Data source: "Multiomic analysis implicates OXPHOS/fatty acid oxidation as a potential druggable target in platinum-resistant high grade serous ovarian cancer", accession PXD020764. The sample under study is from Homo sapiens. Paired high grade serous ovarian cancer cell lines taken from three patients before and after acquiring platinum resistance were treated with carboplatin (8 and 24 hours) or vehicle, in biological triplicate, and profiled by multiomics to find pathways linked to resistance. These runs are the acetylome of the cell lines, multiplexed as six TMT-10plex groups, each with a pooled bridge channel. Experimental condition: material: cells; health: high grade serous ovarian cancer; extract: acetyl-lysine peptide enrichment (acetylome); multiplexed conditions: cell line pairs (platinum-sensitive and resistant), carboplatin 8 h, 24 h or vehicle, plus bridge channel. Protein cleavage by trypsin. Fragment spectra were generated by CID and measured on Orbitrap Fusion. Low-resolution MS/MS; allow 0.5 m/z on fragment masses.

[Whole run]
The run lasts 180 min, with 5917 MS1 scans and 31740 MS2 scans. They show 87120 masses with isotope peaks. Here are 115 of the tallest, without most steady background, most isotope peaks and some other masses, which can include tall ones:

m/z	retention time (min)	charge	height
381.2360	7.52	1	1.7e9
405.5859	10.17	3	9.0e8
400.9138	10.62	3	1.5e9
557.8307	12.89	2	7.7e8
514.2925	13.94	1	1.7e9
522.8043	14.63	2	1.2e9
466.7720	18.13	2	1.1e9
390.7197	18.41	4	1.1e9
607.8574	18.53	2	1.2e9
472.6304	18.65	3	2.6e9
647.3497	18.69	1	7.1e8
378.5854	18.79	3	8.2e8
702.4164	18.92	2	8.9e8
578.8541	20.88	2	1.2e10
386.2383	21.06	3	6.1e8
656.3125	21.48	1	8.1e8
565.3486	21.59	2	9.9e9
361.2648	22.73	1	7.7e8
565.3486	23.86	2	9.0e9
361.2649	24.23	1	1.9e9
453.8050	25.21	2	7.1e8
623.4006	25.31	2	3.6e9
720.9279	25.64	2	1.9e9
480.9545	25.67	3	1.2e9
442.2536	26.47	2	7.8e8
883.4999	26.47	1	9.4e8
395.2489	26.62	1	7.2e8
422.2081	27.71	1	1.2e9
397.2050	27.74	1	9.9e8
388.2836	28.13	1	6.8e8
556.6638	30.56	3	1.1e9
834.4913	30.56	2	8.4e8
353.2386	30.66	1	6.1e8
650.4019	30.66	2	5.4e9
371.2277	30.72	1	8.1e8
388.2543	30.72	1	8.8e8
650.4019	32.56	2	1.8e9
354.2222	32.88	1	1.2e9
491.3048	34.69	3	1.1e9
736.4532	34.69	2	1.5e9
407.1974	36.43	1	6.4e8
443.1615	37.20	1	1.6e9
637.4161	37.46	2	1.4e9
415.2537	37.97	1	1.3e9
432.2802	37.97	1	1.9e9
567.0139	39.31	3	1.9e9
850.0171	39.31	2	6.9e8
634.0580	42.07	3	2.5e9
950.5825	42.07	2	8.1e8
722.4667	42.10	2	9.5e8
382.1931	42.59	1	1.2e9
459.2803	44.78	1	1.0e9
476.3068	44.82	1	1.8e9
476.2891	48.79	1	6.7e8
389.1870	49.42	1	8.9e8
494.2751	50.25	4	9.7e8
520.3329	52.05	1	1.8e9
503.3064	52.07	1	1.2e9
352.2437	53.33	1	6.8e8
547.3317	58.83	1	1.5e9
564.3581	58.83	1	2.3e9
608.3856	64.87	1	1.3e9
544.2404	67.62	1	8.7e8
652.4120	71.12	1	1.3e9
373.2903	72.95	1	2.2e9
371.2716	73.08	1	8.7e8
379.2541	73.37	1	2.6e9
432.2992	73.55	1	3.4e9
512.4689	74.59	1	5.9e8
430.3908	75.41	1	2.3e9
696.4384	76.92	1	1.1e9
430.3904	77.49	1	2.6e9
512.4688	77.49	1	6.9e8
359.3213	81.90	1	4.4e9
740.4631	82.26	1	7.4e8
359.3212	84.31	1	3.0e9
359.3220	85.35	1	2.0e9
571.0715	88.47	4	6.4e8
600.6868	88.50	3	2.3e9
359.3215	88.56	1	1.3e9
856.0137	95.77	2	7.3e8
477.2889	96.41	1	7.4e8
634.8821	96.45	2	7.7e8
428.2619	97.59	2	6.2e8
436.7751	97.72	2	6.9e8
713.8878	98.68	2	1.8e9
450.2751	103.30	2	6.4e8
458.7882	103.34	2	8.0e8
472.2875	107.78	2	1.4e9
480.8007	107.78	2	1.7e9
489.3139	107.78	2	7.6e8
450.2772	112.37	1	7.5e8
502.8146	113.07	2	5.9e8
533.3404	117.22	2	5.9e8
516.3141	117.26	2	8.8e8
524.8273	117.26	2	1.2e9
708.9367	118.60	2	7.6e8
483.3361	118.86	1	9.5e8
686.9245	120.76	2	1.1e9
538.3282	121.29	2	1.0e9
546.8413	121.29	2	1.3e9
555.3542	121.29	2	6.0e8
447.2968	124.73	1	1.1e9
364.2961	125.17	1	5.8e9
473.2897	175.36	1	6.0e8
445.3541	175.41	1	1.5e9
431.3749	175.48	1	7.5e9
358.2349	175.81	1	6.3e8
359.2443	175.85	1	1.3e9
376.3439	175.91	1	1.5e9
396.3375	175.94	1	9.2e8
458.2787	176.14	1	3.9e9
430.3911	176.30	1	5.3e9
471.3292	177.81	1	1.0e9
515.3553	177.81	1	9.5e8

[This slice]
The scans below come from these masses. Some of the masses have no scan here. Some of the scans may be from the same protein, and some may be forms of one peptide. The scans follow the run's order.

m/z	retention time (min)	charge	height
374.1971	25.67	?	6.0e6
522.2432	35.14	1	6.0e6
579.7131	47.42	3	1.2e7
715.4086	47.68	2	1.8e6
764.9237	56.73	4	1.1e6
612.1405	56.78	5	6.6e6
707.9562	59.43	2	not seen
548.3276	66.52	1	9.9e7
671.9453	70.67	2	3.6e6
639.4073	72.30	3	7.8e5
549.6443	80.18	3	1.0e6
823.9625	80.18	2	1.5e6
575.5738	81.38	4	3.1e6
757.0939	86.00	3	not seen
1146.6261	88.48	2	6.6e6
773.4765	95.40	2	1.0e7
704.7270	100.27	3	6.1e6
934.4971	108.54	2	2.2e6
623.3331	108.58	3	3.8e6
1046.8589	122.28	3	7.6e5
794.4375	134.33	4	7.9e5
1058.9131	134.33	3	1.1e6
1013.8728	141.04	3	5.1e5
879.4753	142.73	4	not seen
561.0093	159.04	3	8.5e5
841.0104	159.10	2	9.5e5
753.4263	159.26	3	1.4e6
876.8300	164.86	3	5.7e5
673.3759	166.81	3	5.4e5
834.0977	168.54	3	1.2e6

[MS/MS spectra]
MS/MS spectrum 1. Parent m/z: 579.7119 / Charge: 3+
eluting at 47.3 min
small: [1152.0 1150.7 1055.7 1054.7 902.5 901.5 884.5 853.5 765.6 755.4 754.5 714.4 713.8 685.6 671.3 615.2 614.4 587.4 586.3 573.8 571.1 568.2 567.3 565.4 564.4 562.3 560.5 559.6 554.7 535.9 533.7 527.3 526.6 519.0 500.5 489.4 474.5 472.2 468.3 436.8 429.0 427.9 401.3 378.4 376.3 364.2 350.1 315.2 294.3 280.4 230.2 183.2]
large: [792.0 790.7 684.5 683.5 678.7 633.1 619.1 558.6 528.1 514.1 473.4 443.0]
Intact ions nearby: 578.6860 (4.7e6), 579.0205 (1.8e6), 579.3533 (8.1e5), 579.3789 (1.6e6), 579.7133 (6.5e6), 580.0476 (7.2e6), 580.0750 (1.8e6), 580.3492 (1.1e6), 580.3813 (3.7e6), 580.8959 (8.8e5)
Ranking:
1. (tmt)-K(tmt)PAEK(ac)PLPK(tmt): 0.99
From: Hepatoma-derived growth factor-related protein 2 (HDGFL2, Q7Z4V5)
Peaks accounted for: 376.3 is y1, 443.0 is b4^2+, 473.4 is y2, 474.5 is y2 isotope, 527.3 is y7^2+, 528.1 is b5^2+, 587.4 is b1, 633.1 is b7^2+, 683.5 is y4, 853.5 is y5, 884.5 is b4, 1054.7 is b5, 1055.7 is b5 isotope, 1150.7 is y8

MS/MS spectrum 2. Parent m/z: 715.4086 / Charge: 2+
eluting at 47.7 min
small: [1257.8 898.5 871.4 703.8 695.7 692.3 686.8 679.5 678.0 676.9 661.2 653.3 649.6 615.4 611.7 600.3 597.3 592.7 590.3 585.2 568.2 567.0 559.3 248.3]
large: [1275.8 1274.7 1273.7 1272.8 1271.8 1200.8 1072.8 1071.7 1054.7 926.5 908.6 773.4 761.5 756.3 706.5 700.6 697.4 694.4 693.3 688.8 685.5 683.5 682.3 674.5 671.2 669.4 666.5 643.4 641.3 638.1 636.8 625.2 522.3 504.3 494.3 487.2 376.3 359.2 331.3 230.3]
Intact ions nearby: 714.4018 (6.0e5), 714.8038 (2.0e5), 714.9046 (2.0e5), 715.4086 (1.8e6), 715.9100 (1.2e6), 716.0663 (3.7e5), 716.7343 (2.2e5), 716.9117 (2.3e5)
Ranking:
1. (tmt)-EYFSK(ac)QK(tmt): 0.99
From: Peroxiredoxin-1 (PRDX1, Q06830)
Peaks accounted for: 331.3 is a1, 359.2 is b1, 376.3 is y1, 494.3 is a2, 504.3 is y2, 522.3 is b2, 641.3 is a3, 669.4 is b3, 674.5 is y3, 706.5 is precursor-H2O^2+, 756.3 is b4, 761.5 is y4, 898.5 is a5, 908.6 is y5, 926.5 is b5, 1054.7 is b6, 1071.7 is y6, 1072.8 is y6 isotope

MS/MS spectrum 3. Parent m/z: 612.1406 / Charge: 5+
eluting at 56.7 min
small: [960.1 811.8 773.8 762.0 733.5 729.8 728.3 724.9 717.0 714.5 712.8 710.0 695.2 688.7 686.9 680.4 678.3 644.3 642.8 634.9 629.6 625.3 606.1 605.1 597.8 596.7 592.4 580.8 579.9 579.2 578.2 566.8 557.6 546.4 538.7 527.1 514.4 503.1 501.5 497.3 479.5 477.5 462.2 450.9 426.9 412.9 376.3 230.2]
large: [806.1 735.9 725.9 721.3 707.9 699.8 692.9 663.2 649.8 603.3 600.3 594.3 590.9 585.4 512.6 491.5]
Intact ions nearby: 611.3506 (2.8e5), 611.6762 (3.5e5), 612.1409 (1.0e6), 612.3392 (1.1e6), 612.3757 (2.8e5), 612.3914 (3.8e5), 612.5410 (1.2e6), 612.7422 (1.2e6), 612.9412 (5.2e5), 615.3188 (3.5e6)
Ranking:
1. (tmt)-ARGQPLEPK(tmt)VYTMGPPREELSSR: 0.99
Peaks accounted for: 462.2 is y4, 491.5 is b7^2+, 497.3 is b3-NH3, 514.4 is b3, 566.8 is b11^3+, 663.2 is b14^3+, 680.4 is y12^2+, 692.9 is y16^3+, 721.3 is b5-H2O, 735.9 is y17^3+, 762.0 is y13^2+, 806.1 is y19^3+

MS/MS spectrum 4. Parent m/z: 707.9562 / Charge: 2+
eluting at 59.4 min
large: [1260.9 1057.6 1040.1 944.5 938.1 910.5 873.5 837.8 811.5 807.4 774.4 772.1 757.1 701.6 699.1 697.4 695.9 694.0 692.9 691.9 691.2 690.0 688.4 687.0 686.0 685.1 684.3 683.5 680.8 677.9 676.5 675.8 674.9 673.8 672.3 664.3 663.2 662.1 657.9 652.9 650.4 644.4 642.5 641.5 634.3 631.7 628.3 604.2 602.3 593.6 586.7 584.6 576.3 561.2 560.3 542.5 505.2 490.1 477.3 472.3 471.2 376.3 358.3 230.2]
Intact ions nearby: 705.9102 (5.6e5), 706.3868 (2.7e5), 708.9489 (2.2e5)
Ranking:
1. (tmt)-QIAVK(ac)VEK(tmt): 0.99
From: Outer kinetochore KNL1 complex subunit KNL1 (KNL1, Q8NG31)
Peaks accounted for: 358.3 is b1 or y1-H2O, 376.3 is y1, 471.2 is b2, 505.2 is y2, 542.5 is b3, 641.5 is b4, 642.5 is b4 isotope, 699.1 is precursor-H2O^2+, 774.4 is y4, 811.5 is b5, 873.5 is y5, 910.5 is b6, 944.5 is y6, 1057.6 is y7

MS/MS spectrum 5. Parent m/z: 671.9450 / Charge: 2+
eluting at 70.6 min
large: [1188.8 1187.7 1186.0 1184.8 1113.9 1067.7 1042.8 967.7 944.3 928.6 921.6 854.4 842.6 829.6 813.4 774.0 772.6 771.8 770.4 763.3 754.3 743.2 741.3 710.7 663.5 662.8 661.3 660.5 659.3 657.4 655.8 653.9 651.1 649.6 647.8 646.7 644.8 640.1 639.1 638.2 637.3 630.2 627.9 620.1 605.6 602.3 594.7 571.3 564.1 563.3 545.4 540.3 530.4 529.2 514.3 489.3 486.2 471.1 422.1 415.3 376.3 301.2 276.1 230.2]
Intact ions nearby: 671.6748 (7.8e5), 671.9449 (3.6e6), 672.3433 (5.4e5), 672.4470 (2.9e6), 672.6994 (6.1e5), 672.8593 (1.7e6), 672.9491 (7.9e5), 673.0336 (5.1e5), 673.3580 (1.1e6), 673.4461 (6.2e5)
Ranking:
1. (tmt)-ANVGK(ac)LLK(tmt): 0.99
From: Eukaryotic translation initiation factor 3 subunit K (EIF3K, Q9UBQ5)
Peaks accounted for: 301.2 is b1, 376.3 is y1, 415.3 is b2, 486.2 is a3, 489.3 is y2, 514.3 is b3, 571.3 is b4, 602.3 is y3, 662.8 is precursor-H2O^2+, 741.3 is b5, 772.6 is y4, 829.6 is y5, 854.4 is b6, 928.6 is y6, 967.7 is b7, 1042.8 is y7

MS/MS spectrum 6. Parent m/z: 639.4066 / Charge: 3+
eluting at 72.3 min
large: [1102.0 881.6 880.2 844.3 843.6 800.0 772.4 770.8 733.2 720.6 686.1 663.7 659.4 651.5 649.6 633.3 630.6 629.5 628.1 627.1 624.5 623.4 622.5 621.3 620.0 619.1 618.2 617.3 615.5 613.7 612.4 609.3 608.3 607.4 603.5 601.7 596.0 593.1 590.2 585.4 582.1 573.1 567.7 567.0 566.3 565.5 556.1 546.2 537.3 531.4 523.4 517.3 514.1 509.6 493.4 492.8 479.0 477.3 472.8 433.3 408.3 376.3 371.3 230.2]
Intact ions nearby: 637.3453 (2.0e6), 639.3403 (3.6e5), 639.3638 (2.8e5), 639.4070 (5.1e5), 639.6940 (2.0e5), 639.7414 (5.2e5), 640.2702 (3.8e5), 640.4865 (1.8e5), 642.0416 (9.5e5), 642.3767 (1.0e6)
Ranking:
1. (tmt)-K(tmt)LDEEALLK(ac)K(tmt): 0.99
From: U4/U6.U5 tri-snRNP-associated protein 1 (SART1, O43290)
Peaks accounted for: 376.3 is y1, 408.3 is b3^2+, 472.8 is b4^2+, 537.3 is b5^2+, 546.2 is y2, 573.1 is b6^2+, 629.5 is b7^2+, 659.4 is y3, 686.1 is b8^2+, 770.8 is b9^2+, 772.4 is y4, 843.6 is y5

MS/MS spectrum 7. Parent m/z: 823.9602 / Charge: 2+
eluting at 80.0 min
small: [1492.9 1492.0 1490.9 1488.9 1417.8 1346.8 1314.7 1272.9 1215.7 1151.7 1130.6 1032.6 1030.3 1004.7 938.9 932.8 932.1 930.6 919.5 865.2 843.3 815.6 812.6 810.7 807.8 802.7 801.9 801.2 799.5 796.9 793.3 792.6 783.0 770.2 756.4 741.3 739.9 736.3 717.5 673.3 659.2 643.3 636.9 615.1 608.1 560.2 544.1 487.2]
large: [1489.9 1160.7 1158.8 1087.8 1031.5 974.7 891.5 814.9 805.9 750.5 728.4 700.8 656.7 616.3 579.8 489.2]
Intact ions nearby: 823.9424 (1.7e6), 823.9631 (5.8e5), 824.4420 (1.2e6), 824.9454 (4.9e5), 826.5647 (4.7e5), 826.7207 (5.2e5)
Ranking:
1. (tmt)-SSLVTSK(ac)LAGGQVE: 0.99
From: Alpha-endosulfine (ENSA, O43768)
Peaks accounted for: 489.2 is y5, 560.2 is y6, 579.8 is b9^2+, 616.3 is b4, 673.3 is y7, 717.5 is b5, 750.5 is b13^2+, 814.9 is precursor-H2O^2+, 930.6 is y9, 974.7 is b7, 1031.5 is y10, 1032.6 is y10 isotope, 1087.8 is b8, 1130.6 is y11, 1158.8 is b9, 1215.7 is b10, 1272.9 is b11

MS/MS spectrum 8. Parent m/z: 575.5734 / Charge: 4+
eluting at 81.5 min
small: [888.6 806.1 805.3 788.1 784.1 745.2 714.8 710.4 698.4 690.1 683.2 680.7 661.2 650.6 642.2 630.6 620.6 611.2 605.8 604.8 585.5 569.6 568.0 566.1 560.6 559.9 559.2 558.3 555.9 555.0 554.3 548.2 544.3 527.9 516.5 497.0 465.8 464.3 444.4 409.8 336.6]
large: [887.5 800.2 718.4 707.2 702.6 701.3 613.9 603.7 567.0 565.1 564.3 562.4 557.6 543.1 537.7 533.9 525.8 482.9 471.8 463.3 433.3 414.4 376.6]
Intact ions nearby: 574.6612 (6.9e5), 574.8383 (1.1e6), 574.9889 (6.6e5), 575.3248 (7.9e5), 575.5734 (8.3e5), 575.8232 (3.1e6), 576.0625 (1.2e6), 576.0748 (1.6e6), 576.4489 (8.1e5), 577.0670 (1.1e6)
Ranking:
1. (tmt)-VITSAWWVYHHQVSK(tmt): 0.99
From: Ribosome quality control complex subunit NEMF (NEMF, O60524)
Peaks accounted for: 414.4 is a2 or y5^2+, 463.3 is y2, 464.3 is y2 isotope, 471.8 is y9^3+, 482.9 is y6^2+, 533.9 is y10^3+, 537.7 is b7^2+ or b11^3+, 557.6 is y11^3+, 562.4 is y3, 564.3 is y7^2+, 613.9 is y8^2+, 701.3 is b5, 707.2 is y9^2+, 800.2 is y10^2+, 887.5 is b6, 888.6 is b6 isotope

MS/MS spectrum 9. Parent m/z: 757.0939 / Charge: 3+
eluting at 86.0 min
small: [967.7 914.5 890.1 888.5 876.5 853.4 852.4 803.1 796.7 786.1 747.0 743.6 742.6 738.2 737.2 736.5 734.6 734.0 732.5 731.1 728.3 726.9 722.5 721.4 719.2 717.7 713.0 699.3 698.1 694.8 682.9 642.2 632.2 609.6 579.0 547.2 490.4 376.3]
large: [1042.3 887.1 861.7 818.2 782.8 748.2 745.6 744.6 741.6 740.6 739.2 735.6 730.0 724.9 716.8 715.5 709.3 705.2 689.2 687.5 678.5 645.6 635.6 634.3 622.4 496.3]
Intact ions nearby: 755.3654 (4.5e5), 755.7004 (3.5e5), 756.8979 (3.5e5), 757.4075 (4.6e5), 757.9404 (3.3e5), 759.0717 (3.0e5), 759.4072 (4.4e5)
Ranking:
1. (tmt)-RTHAAYNLLFFASGGGK(tmt) at M+1: 0.99
From: BOS complex subunit NCLN (NCLN, Q969V3)
Peaks accounted for: 376.3 is y1, 490.4 is y3, 547.2 is y4, 579.0 is b8^2+, 634.3 is y5, 635.6 is b9^2+, 709.3 is b10^2+, 782.8 is b11^2+, 818.2 is b12^2+, 852.4 is y7, 861.7 is b13^2+, 890.1 is b14^2+

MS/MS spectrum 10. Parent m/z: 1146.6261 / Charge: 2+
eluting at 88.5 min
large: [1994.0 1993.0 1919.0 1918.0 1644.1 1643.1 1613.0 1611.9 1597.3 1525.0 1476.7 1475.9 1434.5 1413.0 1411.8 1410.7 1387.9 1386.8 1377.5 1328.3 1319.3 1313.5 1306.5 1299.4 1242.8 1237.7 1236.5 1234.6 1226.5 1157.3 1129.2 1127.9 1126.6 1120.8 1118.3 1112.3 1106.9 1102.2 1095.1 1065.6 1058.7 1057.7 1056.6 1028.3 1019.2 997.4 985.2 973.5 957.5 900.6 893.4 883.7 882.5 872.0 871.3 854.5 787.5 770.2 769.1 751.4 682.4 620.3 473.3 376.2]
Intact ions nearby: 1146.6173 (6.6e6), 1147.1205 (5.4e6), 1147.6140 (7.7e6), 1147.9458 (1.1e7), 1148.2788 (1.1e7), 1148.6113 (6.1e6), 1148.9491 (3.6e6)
Ranking:
1. (tmt)-APNK(ac)SLPSAVYC(cam)IEDK(tmt): 0.90
From: U4/U6.U5 tri-snRNP-associated protein 1 (SART1, O43290)
Peaks accounted for: 376.2 is y1, 473.3 is y2-H2O, 620.3 is y3, 682.4 is b4, 751.4 is b5-H2O, 854.5 is a6, 882.5 is b6, 893.4 is y5, 1056.6 is y6, 1226.5 is y8, 1410.7 is y10

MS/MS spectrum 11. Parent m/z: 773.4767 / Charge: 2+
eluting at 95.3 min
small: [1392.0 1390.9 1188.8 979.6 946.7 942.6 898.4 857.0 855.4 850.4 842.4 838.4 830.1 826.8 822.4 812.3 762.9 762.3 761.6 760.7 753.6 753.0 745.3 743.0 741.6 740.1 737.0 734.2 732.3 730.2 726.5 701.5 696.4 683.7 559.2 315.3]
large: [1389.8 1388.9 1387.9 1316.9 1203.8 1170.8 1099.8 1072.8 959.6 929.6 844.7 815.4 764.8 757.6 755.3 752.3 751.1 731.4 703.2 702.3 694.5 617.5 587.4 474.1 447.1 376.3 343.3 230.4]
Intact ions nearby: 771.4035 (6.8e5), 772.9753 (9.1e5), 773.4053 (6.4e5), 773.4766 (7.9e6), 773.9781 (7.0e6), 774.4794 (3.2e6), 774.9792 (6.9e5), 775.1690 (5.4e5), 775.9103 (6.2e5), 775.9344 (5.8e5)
Ranking:
1. (tmt)-LMLDLNK(ac)AK(tmt): 0.99
From: Trifunctional enzyme subunit beta, mitochondrial (HADHB, P55084)
Peaks accounted for: 315.3 is a1, 343.3 is b1, 376.3 is y1, 447.1 is y2, 474.1 is b2, 587.4 is b3, 617.5 is y3, 702.3 is b4, 703.2 is b4 isotope, 731.4 is y4, 732.3 is y4 isotope, 764.8 is precursor-H2O^2+, 815.4 is b5, 844.7 is y5, 929.6 is b6, 942.6 is y6-NH3, 959.6 is y6, 1072.8 is y7, 1099.8 is b7, 1170.8 is b8, 1203.8 is y8

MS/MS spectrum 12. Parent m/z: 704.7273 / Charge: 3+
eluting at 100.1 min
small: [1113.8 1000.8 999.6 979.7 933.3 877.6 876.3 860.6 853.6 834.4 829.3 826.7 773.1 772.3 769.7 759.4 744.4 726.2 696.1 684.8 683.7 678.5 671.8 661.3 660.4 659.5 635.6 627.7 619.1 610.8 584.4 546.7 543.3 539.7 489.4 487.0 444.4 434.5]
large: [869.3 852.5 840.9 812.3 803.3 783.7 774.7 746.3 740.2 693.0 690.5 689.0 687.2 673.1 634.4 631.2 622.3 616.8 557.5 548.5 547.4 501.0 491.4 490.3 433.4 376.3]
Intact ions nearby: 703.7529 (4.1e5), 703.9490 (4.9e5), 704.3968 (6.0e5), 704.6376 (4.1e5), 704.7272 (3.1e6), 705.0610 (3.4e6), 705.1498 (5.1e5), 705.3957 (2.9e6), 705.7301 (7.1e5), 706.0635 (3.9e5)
Ranking:
1. (tmt)-THAAYNLLFFASGGGK(tmt): 0.99
From: BOS complex subunit NCLN (NCLN, Q969V3)
Peaks accounted for: 376.3 is y1, 433.4 is y2, 434.5 is y2 isotope, 444.4 is b6^2+, 490.3 is y3, 491.4 is y3 isotope, 547.4 is y4, 548.5 is y4 isotope, 557.5 is b8^2+, 622.3 is b9-NH3^2+ or b9-H2O^2+, 631.2 is b9^2+, 634.4 is y5, 635.6 is y5 isotope, 740.2 is b11^2+, 783.7 is b12^2+, 812.3 is b13^2+, 840.9 is b14^2+, 852.5 is y7, 853.6 is y7 isotope, 869.3 is b15^2+, 999.6 is y8, 1113.8 is b8

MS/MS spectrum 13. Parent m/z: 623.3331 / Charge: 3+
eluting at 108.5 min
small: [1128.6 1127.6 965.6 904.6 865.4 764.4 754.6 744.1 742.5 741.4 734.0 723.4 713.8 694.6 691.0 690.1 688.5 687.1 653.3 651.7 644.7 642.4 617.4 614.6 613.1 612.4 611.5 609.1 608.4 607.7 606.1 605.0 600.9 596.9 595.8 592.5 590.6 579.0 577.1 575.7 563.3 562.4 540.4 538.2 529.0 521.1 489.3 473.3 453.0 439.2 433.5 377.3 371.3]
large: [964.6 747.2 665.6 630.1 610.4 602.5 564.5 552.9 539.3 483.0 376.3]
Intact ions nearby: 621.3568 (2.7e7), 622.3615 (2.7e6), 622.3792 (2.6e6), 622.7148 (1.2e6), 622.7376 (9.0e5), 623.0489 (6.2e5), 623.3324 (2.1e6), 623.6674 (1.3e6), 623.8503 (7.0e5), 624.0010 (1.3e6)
Ranking:
1. (tmt)-GVNSFMVYMAYK(tmt): 0.99
From: Dihydropyrimidinase-related protein 3 (DPYSL3, Q14195)
Peaks accounted for: 376.3 is y1, 377.3 is y1 isotope, 483.0 is b7^2+, 539.3 is y2, 540.4 is y2 isotope, 564.5 is b8^2+, 610.4 is y3, 611.5 is y3 isotope, 630.1 is b9^2+, 665.6 is b10^2+, 723.4 is y4-H2O, 741.4 is y4, 742.5 is y4 isotope, 747.2 is b11^2+, 865.4 is b6, 904.6 is y5, 964.6 is b7, 965.6 is b7 isotope, 1127.6 is b8, 1128.6 is b8 isotope

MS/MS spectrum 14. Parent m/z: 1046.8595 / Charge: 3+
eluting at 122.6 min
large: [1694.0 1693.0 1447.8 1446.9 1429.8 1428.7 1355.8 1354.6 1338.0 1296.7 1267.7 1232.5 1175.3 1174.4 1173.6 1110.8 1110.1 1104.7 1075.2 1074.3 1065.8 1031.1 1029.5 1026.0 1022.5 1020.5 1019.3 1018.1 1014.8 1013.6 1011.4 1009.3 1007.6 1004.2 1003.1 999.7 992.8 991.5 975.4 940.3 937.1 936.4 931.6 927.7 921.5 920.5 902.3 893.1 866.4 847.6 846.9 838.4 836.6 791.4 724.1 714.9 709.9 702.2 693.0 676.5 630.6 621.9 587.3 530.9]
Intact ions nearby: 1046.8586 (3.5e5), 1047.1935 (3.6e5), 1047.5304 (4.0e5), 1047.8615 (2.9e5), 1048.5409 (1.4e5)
Ranking:
1. (tmt)-YYFYHGLSWPQLSYIAEDENGK(tmt): 0.99
From: N-alpha-acetyltransferase 10 (NAA10, P41227)
Peaks accounted for: 530.9 is b6^2+, 587.3 is b7^2+, 676.5 is y4, 724.1 is b9^2+, 791.4 is y5, 836.6 is b11^2+, 846.9 is y13^2+, 866.4 is b4, 893.1 is b12^2+, 920.5 is y6, 921.5 is y6 isotope, 927.7 is b13-H2O^2+, 936.4 is b13^2+, 940.3 is y14^2+, 991.5 is y7, 1009.3 is b14-H2O^2+, 1018.1 is b14^2+, 1031.1 is y16-H2O^2+, 1065.8 is b15-H2O^2+, 1104.7 is y8, 1110.1 is b16^2+, 1173.6 is b7, 1232.5 is b18^2+, 1267.7 is y9, 1296.7 is b19^2+, 1354.6 is y10, 1355.8 is y10 isotope, 1428.7 is b9-H2O, 1429.8 is b9-H2O isotope, 1446.9 is b9, 1447.8 is b9 isotope, 1693.0 is y13, 1694.0 is y13 isotope

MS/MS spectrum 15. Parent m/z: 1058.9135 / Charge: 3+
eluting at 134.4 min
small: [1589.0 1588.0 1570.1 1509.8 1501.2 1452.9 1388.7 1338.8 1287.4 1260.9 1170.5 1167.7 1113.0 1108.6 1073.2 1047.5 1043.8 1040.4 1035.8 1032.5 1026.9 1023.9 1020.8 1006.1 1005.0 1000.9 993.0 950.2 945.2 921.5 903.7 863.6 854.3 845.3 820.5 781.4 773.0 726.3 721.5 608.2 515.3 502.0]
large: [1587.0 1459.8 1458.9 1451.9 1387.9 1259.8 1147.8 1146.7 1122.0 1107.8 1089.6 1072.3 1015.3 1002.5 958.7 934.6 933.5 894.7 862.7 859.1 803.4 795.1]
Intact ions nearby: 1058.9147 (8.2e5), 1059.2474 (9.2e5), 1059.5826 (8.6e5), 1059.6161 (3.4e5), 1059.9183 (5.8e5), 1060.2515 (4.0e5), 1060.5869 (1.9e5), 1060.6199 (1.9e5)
Ranking:
1. (tmt)-NYTLVTVFGNLHQAQLGGVPGTYQLVR: 0.99
From: Nuclear pore complex protein Nup93 (NUP93, Q8N1F7)
Peaks accounted for: 515.3 is y4, 721.5 is b4, 795.1 is b12^2+, 803.4 is b5-NH3, 820.5 is b5, 859.1 is b13^2+, 862.7 is y16^2+, 894.7 is b14^2+, 921.5 is b6, 933.5 is y8, 934.6 is y8 isotope, 958.7 is b15^2+, 1006.1 is b16-H2O^2+, 1015.3 is b16^2+, 1020.8 is b7, 1032.5 is y9, 1043.8 is b17^2+, 1072.3 is b18^2+, 1089.6 is y10, 1122.0 is b19^2+, 1146.7 is y11, 1147.8 is y11 isotope, 1167.7 is b8, 1259.8 is y12, 1260.9 is y12 isotope, 1338.8 is b10, 1387.9 is y13, 1388.7 is y13 isotope, 1451.9 is b11, 1452.9 is b11 isotope, 1458.9 is y14, 1459.8 is y14 isotope, 1501.2 is b26^2+, 1587.0 is y15, 1588.0 is y15 isotope

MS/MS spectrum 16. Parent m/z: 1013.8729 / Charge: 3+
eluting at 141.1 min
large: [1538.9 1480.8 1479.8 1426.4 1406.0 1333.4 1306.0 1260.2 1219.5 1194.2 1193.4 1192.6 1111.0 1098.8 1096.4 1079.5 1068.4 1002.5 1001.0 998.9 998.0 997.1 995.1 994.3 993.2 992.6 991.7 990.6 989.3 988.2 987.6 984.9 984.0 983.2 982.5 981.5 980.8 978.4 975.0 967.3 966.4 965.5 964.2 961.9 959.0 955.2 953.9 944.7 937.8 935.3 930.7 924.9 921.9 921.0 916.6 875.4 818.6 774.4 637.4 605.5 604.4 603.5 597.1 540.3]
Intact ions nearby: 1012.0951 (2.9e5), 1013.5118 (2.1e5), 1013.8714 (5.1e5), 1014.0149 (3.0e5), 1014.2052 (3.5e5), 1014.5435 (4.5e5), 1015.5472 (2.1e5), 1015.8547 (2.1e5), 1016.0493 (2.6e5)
Ranking:
1. (tmt)-NLFPNTYLIVGVC(cam)SDELTHNFK(tmt): 0.99
From: Choline-phosphate cytidylyltransferase A (PCYT1A, P49585)
Peaks accounted for: 604.4 is b3, 605.5 is b3 isotope, 637.4 is y3, 774.4 is y4, 818.6 is y12^2+, 875.4 is y5, 916.6 is b6, 924.9 is y14^2+, 961.9 is b15^2+, 980.8 is y15^2+, 1079.5 is b7, 1192.6 is b8, 1479.8 is y10

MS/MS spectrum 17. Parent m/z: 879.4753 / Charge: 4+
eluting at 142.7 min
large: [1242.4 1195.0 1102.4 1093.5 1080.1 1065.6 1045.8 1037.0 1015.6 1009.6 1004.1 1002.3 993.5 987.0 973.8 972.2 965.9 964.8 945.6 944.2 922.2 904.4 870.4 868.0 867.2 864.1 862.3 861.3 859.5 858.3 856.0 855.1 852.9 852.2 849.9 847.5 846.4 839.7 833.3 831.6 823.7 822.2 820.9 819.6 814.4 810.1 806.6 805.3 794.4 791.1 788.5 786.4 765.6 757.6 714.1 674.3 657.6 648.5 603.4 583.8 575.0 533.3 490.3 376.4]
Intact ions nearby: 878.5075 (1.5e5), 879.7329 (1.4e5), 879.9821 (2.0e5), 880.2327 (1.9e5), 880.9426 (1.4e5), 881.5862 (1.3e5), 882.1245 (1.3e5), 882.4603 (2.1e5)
Ranking: no peptide assigned

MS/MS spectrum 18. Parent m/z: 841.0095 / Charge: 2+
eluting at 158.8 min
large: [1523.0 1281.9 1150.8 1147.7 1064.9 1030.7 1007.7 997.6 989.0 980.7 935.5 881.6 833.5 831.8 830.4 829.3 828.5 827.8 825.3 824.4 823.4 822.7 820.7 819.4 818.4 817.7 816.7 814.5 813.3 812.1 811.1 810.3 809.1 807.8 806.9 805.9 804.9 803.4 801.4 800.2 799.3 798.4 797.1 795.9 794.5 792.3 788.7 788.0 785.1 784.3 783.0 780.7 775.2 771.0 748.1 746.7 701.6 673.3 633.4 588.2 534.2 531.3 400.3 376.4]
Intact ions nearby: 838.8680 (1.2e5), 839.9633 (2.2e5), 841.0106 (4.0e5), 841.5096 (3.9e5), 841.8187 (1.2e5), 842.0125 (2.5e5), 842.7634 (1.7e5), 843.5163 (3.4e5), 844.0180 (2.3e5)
Ranking:
1. (tmt)-AVMGIFSLVTGK(tmt): 0.99
From: Glutamine-dependent NAD(+) synthetase (NADSYN1, Q6IA69)
Peaks accounted for: 376.4 is y1, 400.3 is b2, 531.3 is b3, 534.2 is y3, 588.2 is b4, 633.4 is y4, 701.6 is b5, 746.7 is y5, 833.5 is y6, 935.5 is b7, 980.7 is y7, 1030.7 is b8-H2O, 1147.7 is b9, 1150.8 is y9, 1281.9 is y10

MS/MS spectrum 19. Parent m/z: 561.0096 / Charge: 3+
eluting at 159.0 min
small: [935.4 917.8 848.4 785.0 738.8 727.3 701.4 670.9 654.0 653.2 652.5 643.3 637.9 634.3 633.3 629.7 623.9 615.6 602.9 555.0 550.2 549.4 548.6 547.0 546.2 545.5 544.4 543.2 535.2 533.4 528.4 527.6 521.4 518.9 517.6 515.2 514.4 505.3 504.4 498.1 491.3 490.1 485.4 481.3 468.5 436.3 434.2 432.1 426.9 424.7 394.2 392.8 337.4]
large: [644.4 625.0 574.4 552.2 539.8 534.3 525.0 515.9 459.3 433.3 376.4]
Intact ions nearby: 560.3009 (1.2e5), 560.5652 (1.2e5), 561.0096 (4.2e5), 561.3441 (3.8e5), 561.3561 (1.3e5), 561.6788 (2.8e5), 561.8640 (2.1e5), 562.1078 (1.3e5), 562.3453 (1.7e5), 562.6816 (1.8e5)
The same neutral mass as scan 18, at another charge and at about the same time. Recurring here: scan 18's b5, b7, y1, y3 and y4.
Ranking:
1. (tmt)-AVMGIFSLVTGK(tmt): 0.99
From: Glutamine-dependent NAD(+) synthetase (NADSYN1, Q6IA69)
Peaks accounted for: 376.4 is y1, 433.3 is y2, 434.2 is y2 isotope, 459.3 is b7-H2O^2+, 515.9 is b8-H2O^2+, 525.0 is b8^2+, 534.3 is y3, 535.2 is y3 isotope, 574.4 is b9^2+, 625.0 is b10^2+, 633.3 is y4, 634.3 is y4 isotope, 644.4 is b11-H2O^2+, 701.4 is b5, 848.4 is b6, 935.4 is b7

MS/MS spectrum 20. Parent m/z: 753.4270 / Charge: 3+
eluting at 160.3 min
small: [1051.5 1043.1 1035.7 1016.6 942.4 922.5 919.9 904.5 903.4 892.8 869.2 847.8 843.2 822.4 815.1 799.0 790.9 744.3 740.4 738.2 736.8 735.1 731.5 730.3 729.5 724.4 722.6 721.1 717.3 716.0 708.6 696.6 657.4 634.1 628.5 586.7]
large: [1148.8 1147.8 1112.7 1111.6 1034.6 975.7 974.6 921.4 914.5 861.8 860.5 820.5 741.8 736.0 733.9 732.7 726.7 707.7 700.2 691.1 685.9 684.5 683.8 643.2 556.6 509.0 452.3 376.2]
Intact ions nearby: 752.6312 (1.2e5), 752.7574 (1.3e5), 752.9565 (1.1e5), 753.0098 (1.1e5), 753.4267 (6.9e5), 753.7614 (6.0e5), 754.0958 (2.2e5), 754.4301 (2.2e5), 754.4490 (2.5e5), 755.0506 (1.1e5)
Ranking:
1. (tmt)-WGLAYTLLHNPTLQVFR: 0.99
From: Receptor for retinol uptake STRA6 (STRA6, Q9BX79)
Peaks accounted for: 556.6 is y9^2+, 643.2 is b9^2+, 657.4 is b4, 691.1 is b10-H2O^2+, 700.2 is b10^2+, 799.0 is b12^2+, 820.5 is b5, 860.5 is y7, 921.4 is b6, 974.6 is y8, 975.7 is y8 isotope, 1016.6 is b7-H2O, 1034.6 is b7, 1035.7 is b7 isotope, 1111.6 is y9, 1112.7 is y9 isotope, 1147.8 is b8, 1148.8 is b8 isotope

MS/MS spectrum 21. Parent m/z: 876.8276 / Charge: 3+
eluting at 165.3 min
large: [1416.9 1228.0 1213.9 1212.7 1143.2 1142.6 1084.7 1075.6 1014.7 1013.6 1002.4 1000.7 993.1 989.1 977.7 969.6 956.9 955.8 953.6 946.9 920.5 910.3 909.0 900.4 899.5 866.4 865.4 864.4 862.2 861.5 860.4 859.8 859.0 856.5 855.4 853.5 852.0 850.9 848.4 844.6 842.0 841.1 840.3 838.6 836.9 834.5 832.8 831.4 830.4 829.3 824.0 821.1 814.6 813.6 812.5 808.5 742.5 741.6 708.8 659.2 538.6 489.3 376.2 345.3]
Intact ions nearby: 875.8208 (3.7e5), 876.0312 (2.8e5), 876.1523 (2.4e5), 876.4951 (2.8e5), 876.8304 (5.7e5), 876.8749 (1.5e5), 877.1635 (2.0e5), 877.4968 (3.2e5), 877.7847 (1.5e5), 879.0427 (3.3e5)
Ranking:
1. (tmt)-SIDN(deam)GIFVQLVQANSPASLVGLR: 0.85
From: Syntenin-1 (SDCBP, O00560)
Peaks accounted for: 345.3 is y3, 708.8 is b11^2+, 808.5 is b13^2+, 812.5 is y8, 813.6 is y8 isotope, 856.5 is b14-H2O^2+, 865.4 is b14^2+, 899.5 is y9, 909.0 is b15^2+, 977.7 is b7, 993.1 is b17^2+, 1013.6 is y10, 1084.7 is y11, 1142.6 is b20^2+, 1212.7 is y12, 1228.0 is b22^2+, 1416.9 is b11

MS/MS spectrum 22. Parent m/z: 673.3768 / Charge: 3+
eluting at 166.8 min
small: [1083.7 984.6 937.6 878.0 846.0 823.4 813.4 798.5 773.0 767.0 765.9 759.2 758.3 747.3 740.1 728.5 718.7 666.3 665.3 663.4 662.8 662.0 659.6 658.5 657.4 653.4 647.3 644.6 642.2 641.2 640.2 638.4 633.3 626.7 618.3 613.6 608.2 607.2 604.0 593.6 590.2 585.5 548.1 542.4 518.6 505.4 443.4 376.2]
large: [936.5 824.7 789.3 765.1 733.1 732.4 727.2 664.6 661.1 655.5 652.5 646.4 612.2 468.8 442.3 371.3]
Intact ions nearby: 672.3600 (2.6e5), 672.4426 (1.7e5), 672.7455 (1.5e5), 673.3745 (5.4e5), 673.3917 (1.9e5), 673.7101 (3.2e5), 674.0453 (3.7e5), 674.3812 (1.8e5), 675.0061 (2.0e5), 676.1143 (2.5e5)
Ranking:
1. (tmt)-PSIIFFDEIDGLAPVR: 0.90
From: ATPase family AAA domain-containing protein 2 (ATAD2, Q6PL18) (or a close relative)
Peaks accounted for: 371.3 is y3, 442.3 is y4, 443.4 is y4 isotope, 590.2 is b8^2+, 612.2 is y6, 646.4 is b9^2+, 727.2 is y7, 732.4 is b11^2+, 789.3 is b12^2+, 824.7 is b13^2+

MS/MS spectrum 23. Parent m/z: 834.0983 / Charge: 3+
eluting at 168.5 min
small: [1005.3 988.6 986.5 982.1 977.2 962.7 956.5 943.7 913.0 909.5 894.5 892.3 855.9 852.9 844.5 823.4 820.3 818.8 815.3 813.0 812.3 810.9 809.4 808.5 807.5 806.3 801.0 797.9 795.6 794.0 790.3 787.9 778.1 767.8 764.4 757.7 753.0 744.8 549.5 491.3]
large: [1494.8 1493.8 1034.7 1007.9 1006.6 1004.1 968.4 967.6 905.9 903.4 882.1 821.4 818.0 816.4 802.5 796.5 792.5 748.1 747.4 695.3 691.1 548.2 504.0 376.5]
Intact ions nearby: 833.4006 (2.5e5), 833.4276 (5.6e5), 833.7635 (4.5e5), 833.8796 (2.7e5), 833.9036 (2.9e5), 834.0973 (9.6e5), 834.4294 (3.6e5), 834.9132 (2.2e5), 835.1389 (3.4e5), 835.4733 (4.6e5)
Ranking:
1. (tmt)-DGYIMM(ox)FNYLPITFGDK(tmt) at M+1: 0.80
2. (tmt)-DGYIM(ox)MFNYLPITFGDK(tmt) at M+1: 0.20
Positional isomers that this scan does not fully resolve.
From: Stalled ribosome sensor GCN1 (GCN1, Q92616)
Peaks accounted for, taking the likeliest candidate: 376.5 is y1, 491.3 is y2, 504.0 is y7^2+, 548.2 is y3, 691.1 is b9^2+, 695.3 is y4, 747.4 is b10^2+, 796.5 is y5, 909.5 is y6, 956.5 is b6, 988.6 is y7-H2O, 1006.6 is y7, 1493.8 is b10, 1494.8 is b10 isotope

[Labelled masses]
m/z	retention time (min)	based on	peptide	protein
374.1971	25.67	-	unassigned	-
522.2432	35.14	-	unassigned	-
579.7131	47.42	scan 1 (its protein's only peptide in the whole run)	(tmt)-K(tmt)PAEK(ac)PLPK(tmt)	HDGFL2 (rests on one peptide)
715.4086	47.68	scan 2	(tmt)-EYFSK(ac)QK(tmt)	PRDX1
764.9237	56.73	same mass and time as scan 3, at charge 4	(tmt)-ARGQPLEPK(tmt)VYTMGPPREELSSR	-
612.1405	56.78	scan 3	(tmt)-ARGQPLEPK(tmt)VYTMGPPREELSSR	-
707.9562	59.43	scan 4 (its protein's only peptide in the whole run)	(tmt)-QIAVK(ac)VEK(tmt)	KNL1 (rests on one peptide)
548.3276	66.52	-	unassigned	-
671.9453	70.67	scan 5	(tmt)-ANVGK(ac)LLK(tmt)	EIF3K
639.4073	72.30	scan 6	(tmt)-K(tmt)LDEEALLK(ac)K(tmt)	SART1
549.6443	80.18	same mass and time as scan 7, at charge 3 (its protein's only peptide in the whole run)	(tmt)-SSLVTSK(ac)LAGGQVE	ENSA (rests on one peptide)
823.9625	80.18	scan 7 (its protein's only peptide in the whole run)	(tmt)-SSLVTSK(ac)LAGGQVE	ENSA (rests on one peptide)
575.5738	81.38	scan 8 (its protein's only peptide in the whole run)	(tmt)-VITSAWWVYHHQVSK(tmt)	NEMF (rests on one peptide)
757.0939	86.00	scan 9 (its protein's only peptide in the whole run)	(tmt)-RTHAAYNLLFFASGGGK(tmt) at M+1	NCLN (rests on one peptide)
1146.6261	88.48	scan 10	(tmt)-APNK(ac)SLPSAVYC(cam)IEDK(tmt)	SART1
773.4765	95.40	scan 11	(tmt)-LMLDLNK(ac)AK(tmt)	HADHB
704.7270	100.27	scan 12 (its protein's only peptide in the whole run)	(tmt)-THAAYNLLFFASGGGK(tmt)	NCLN (rests on one peptide)
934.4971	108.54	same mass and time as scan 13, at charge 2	(tmt)-GVNSFMVYMAYK(tmt)	DPYSL3
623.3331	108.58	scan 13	(tmt)-GVNSFMVYMAYK(tmt)	DPYSL3
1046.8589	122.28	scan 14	(tmt)-YYFYHGLSWPQLSYIAEDENGK(tmt)	NAA10
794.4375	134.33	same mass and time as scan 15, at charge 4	(tmt)-NYTLVTVFGNLHQAQLGGVPGTYQLVR	NUP93
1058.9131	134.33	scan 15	(tmt)-NYTLVTVFGNLHQAQLGGVPGTYQLVR	NUP93
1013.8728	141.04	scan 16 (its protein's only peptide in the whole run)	(tmt)-NLFPNTYLIVGVC(cam)SDELTHNFK(tmt)	PCYT1A (rests on one peptide)
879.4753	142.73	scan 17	unassigned	-
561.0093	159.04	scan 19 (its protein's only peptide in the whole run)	(tmt)-AVMGIFSLVTGK(tmt)	NADSYN1 (rests on one peptide)
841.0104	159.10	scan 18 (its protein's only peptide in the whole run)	(tmt)-AVMGIFSLVTGK(tmt)	NADSYN1 (rests on one peptide)
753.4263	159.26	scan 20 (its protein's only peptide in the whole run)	(tmt)-WGLAYTLLHNPTLQVFR	STRA6 (rests on one peptide)
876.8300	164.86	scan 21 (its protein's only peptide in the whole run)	(tmt)-SIDN(deam)GIFVQLVQANSPASLVGLR	SDCBP (rests on one peptide)
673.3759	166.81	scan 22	(tmt)-PSIIFFDEIDGLAPVR	ATAD2 (or a close relative)
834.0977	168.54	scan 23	(tmt)-DGYIMM(ox)FNYLPITFGDK(tmt) at M+1 (site uncertain)	GCN1

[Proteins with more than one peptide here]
- Scans 6 and 10: 2 peptides of U4/U6.U5 tri-snRNP-associated protein 1 (SART1, O43290). These scans cover residues 663-678 and 749-758 of its 800 residues.
- Scans 9 and 12: 2 peptides of BOS complex subunit NCLN (NCLN, Q969V3). These scans cover residues 263-279 of its 563 residues.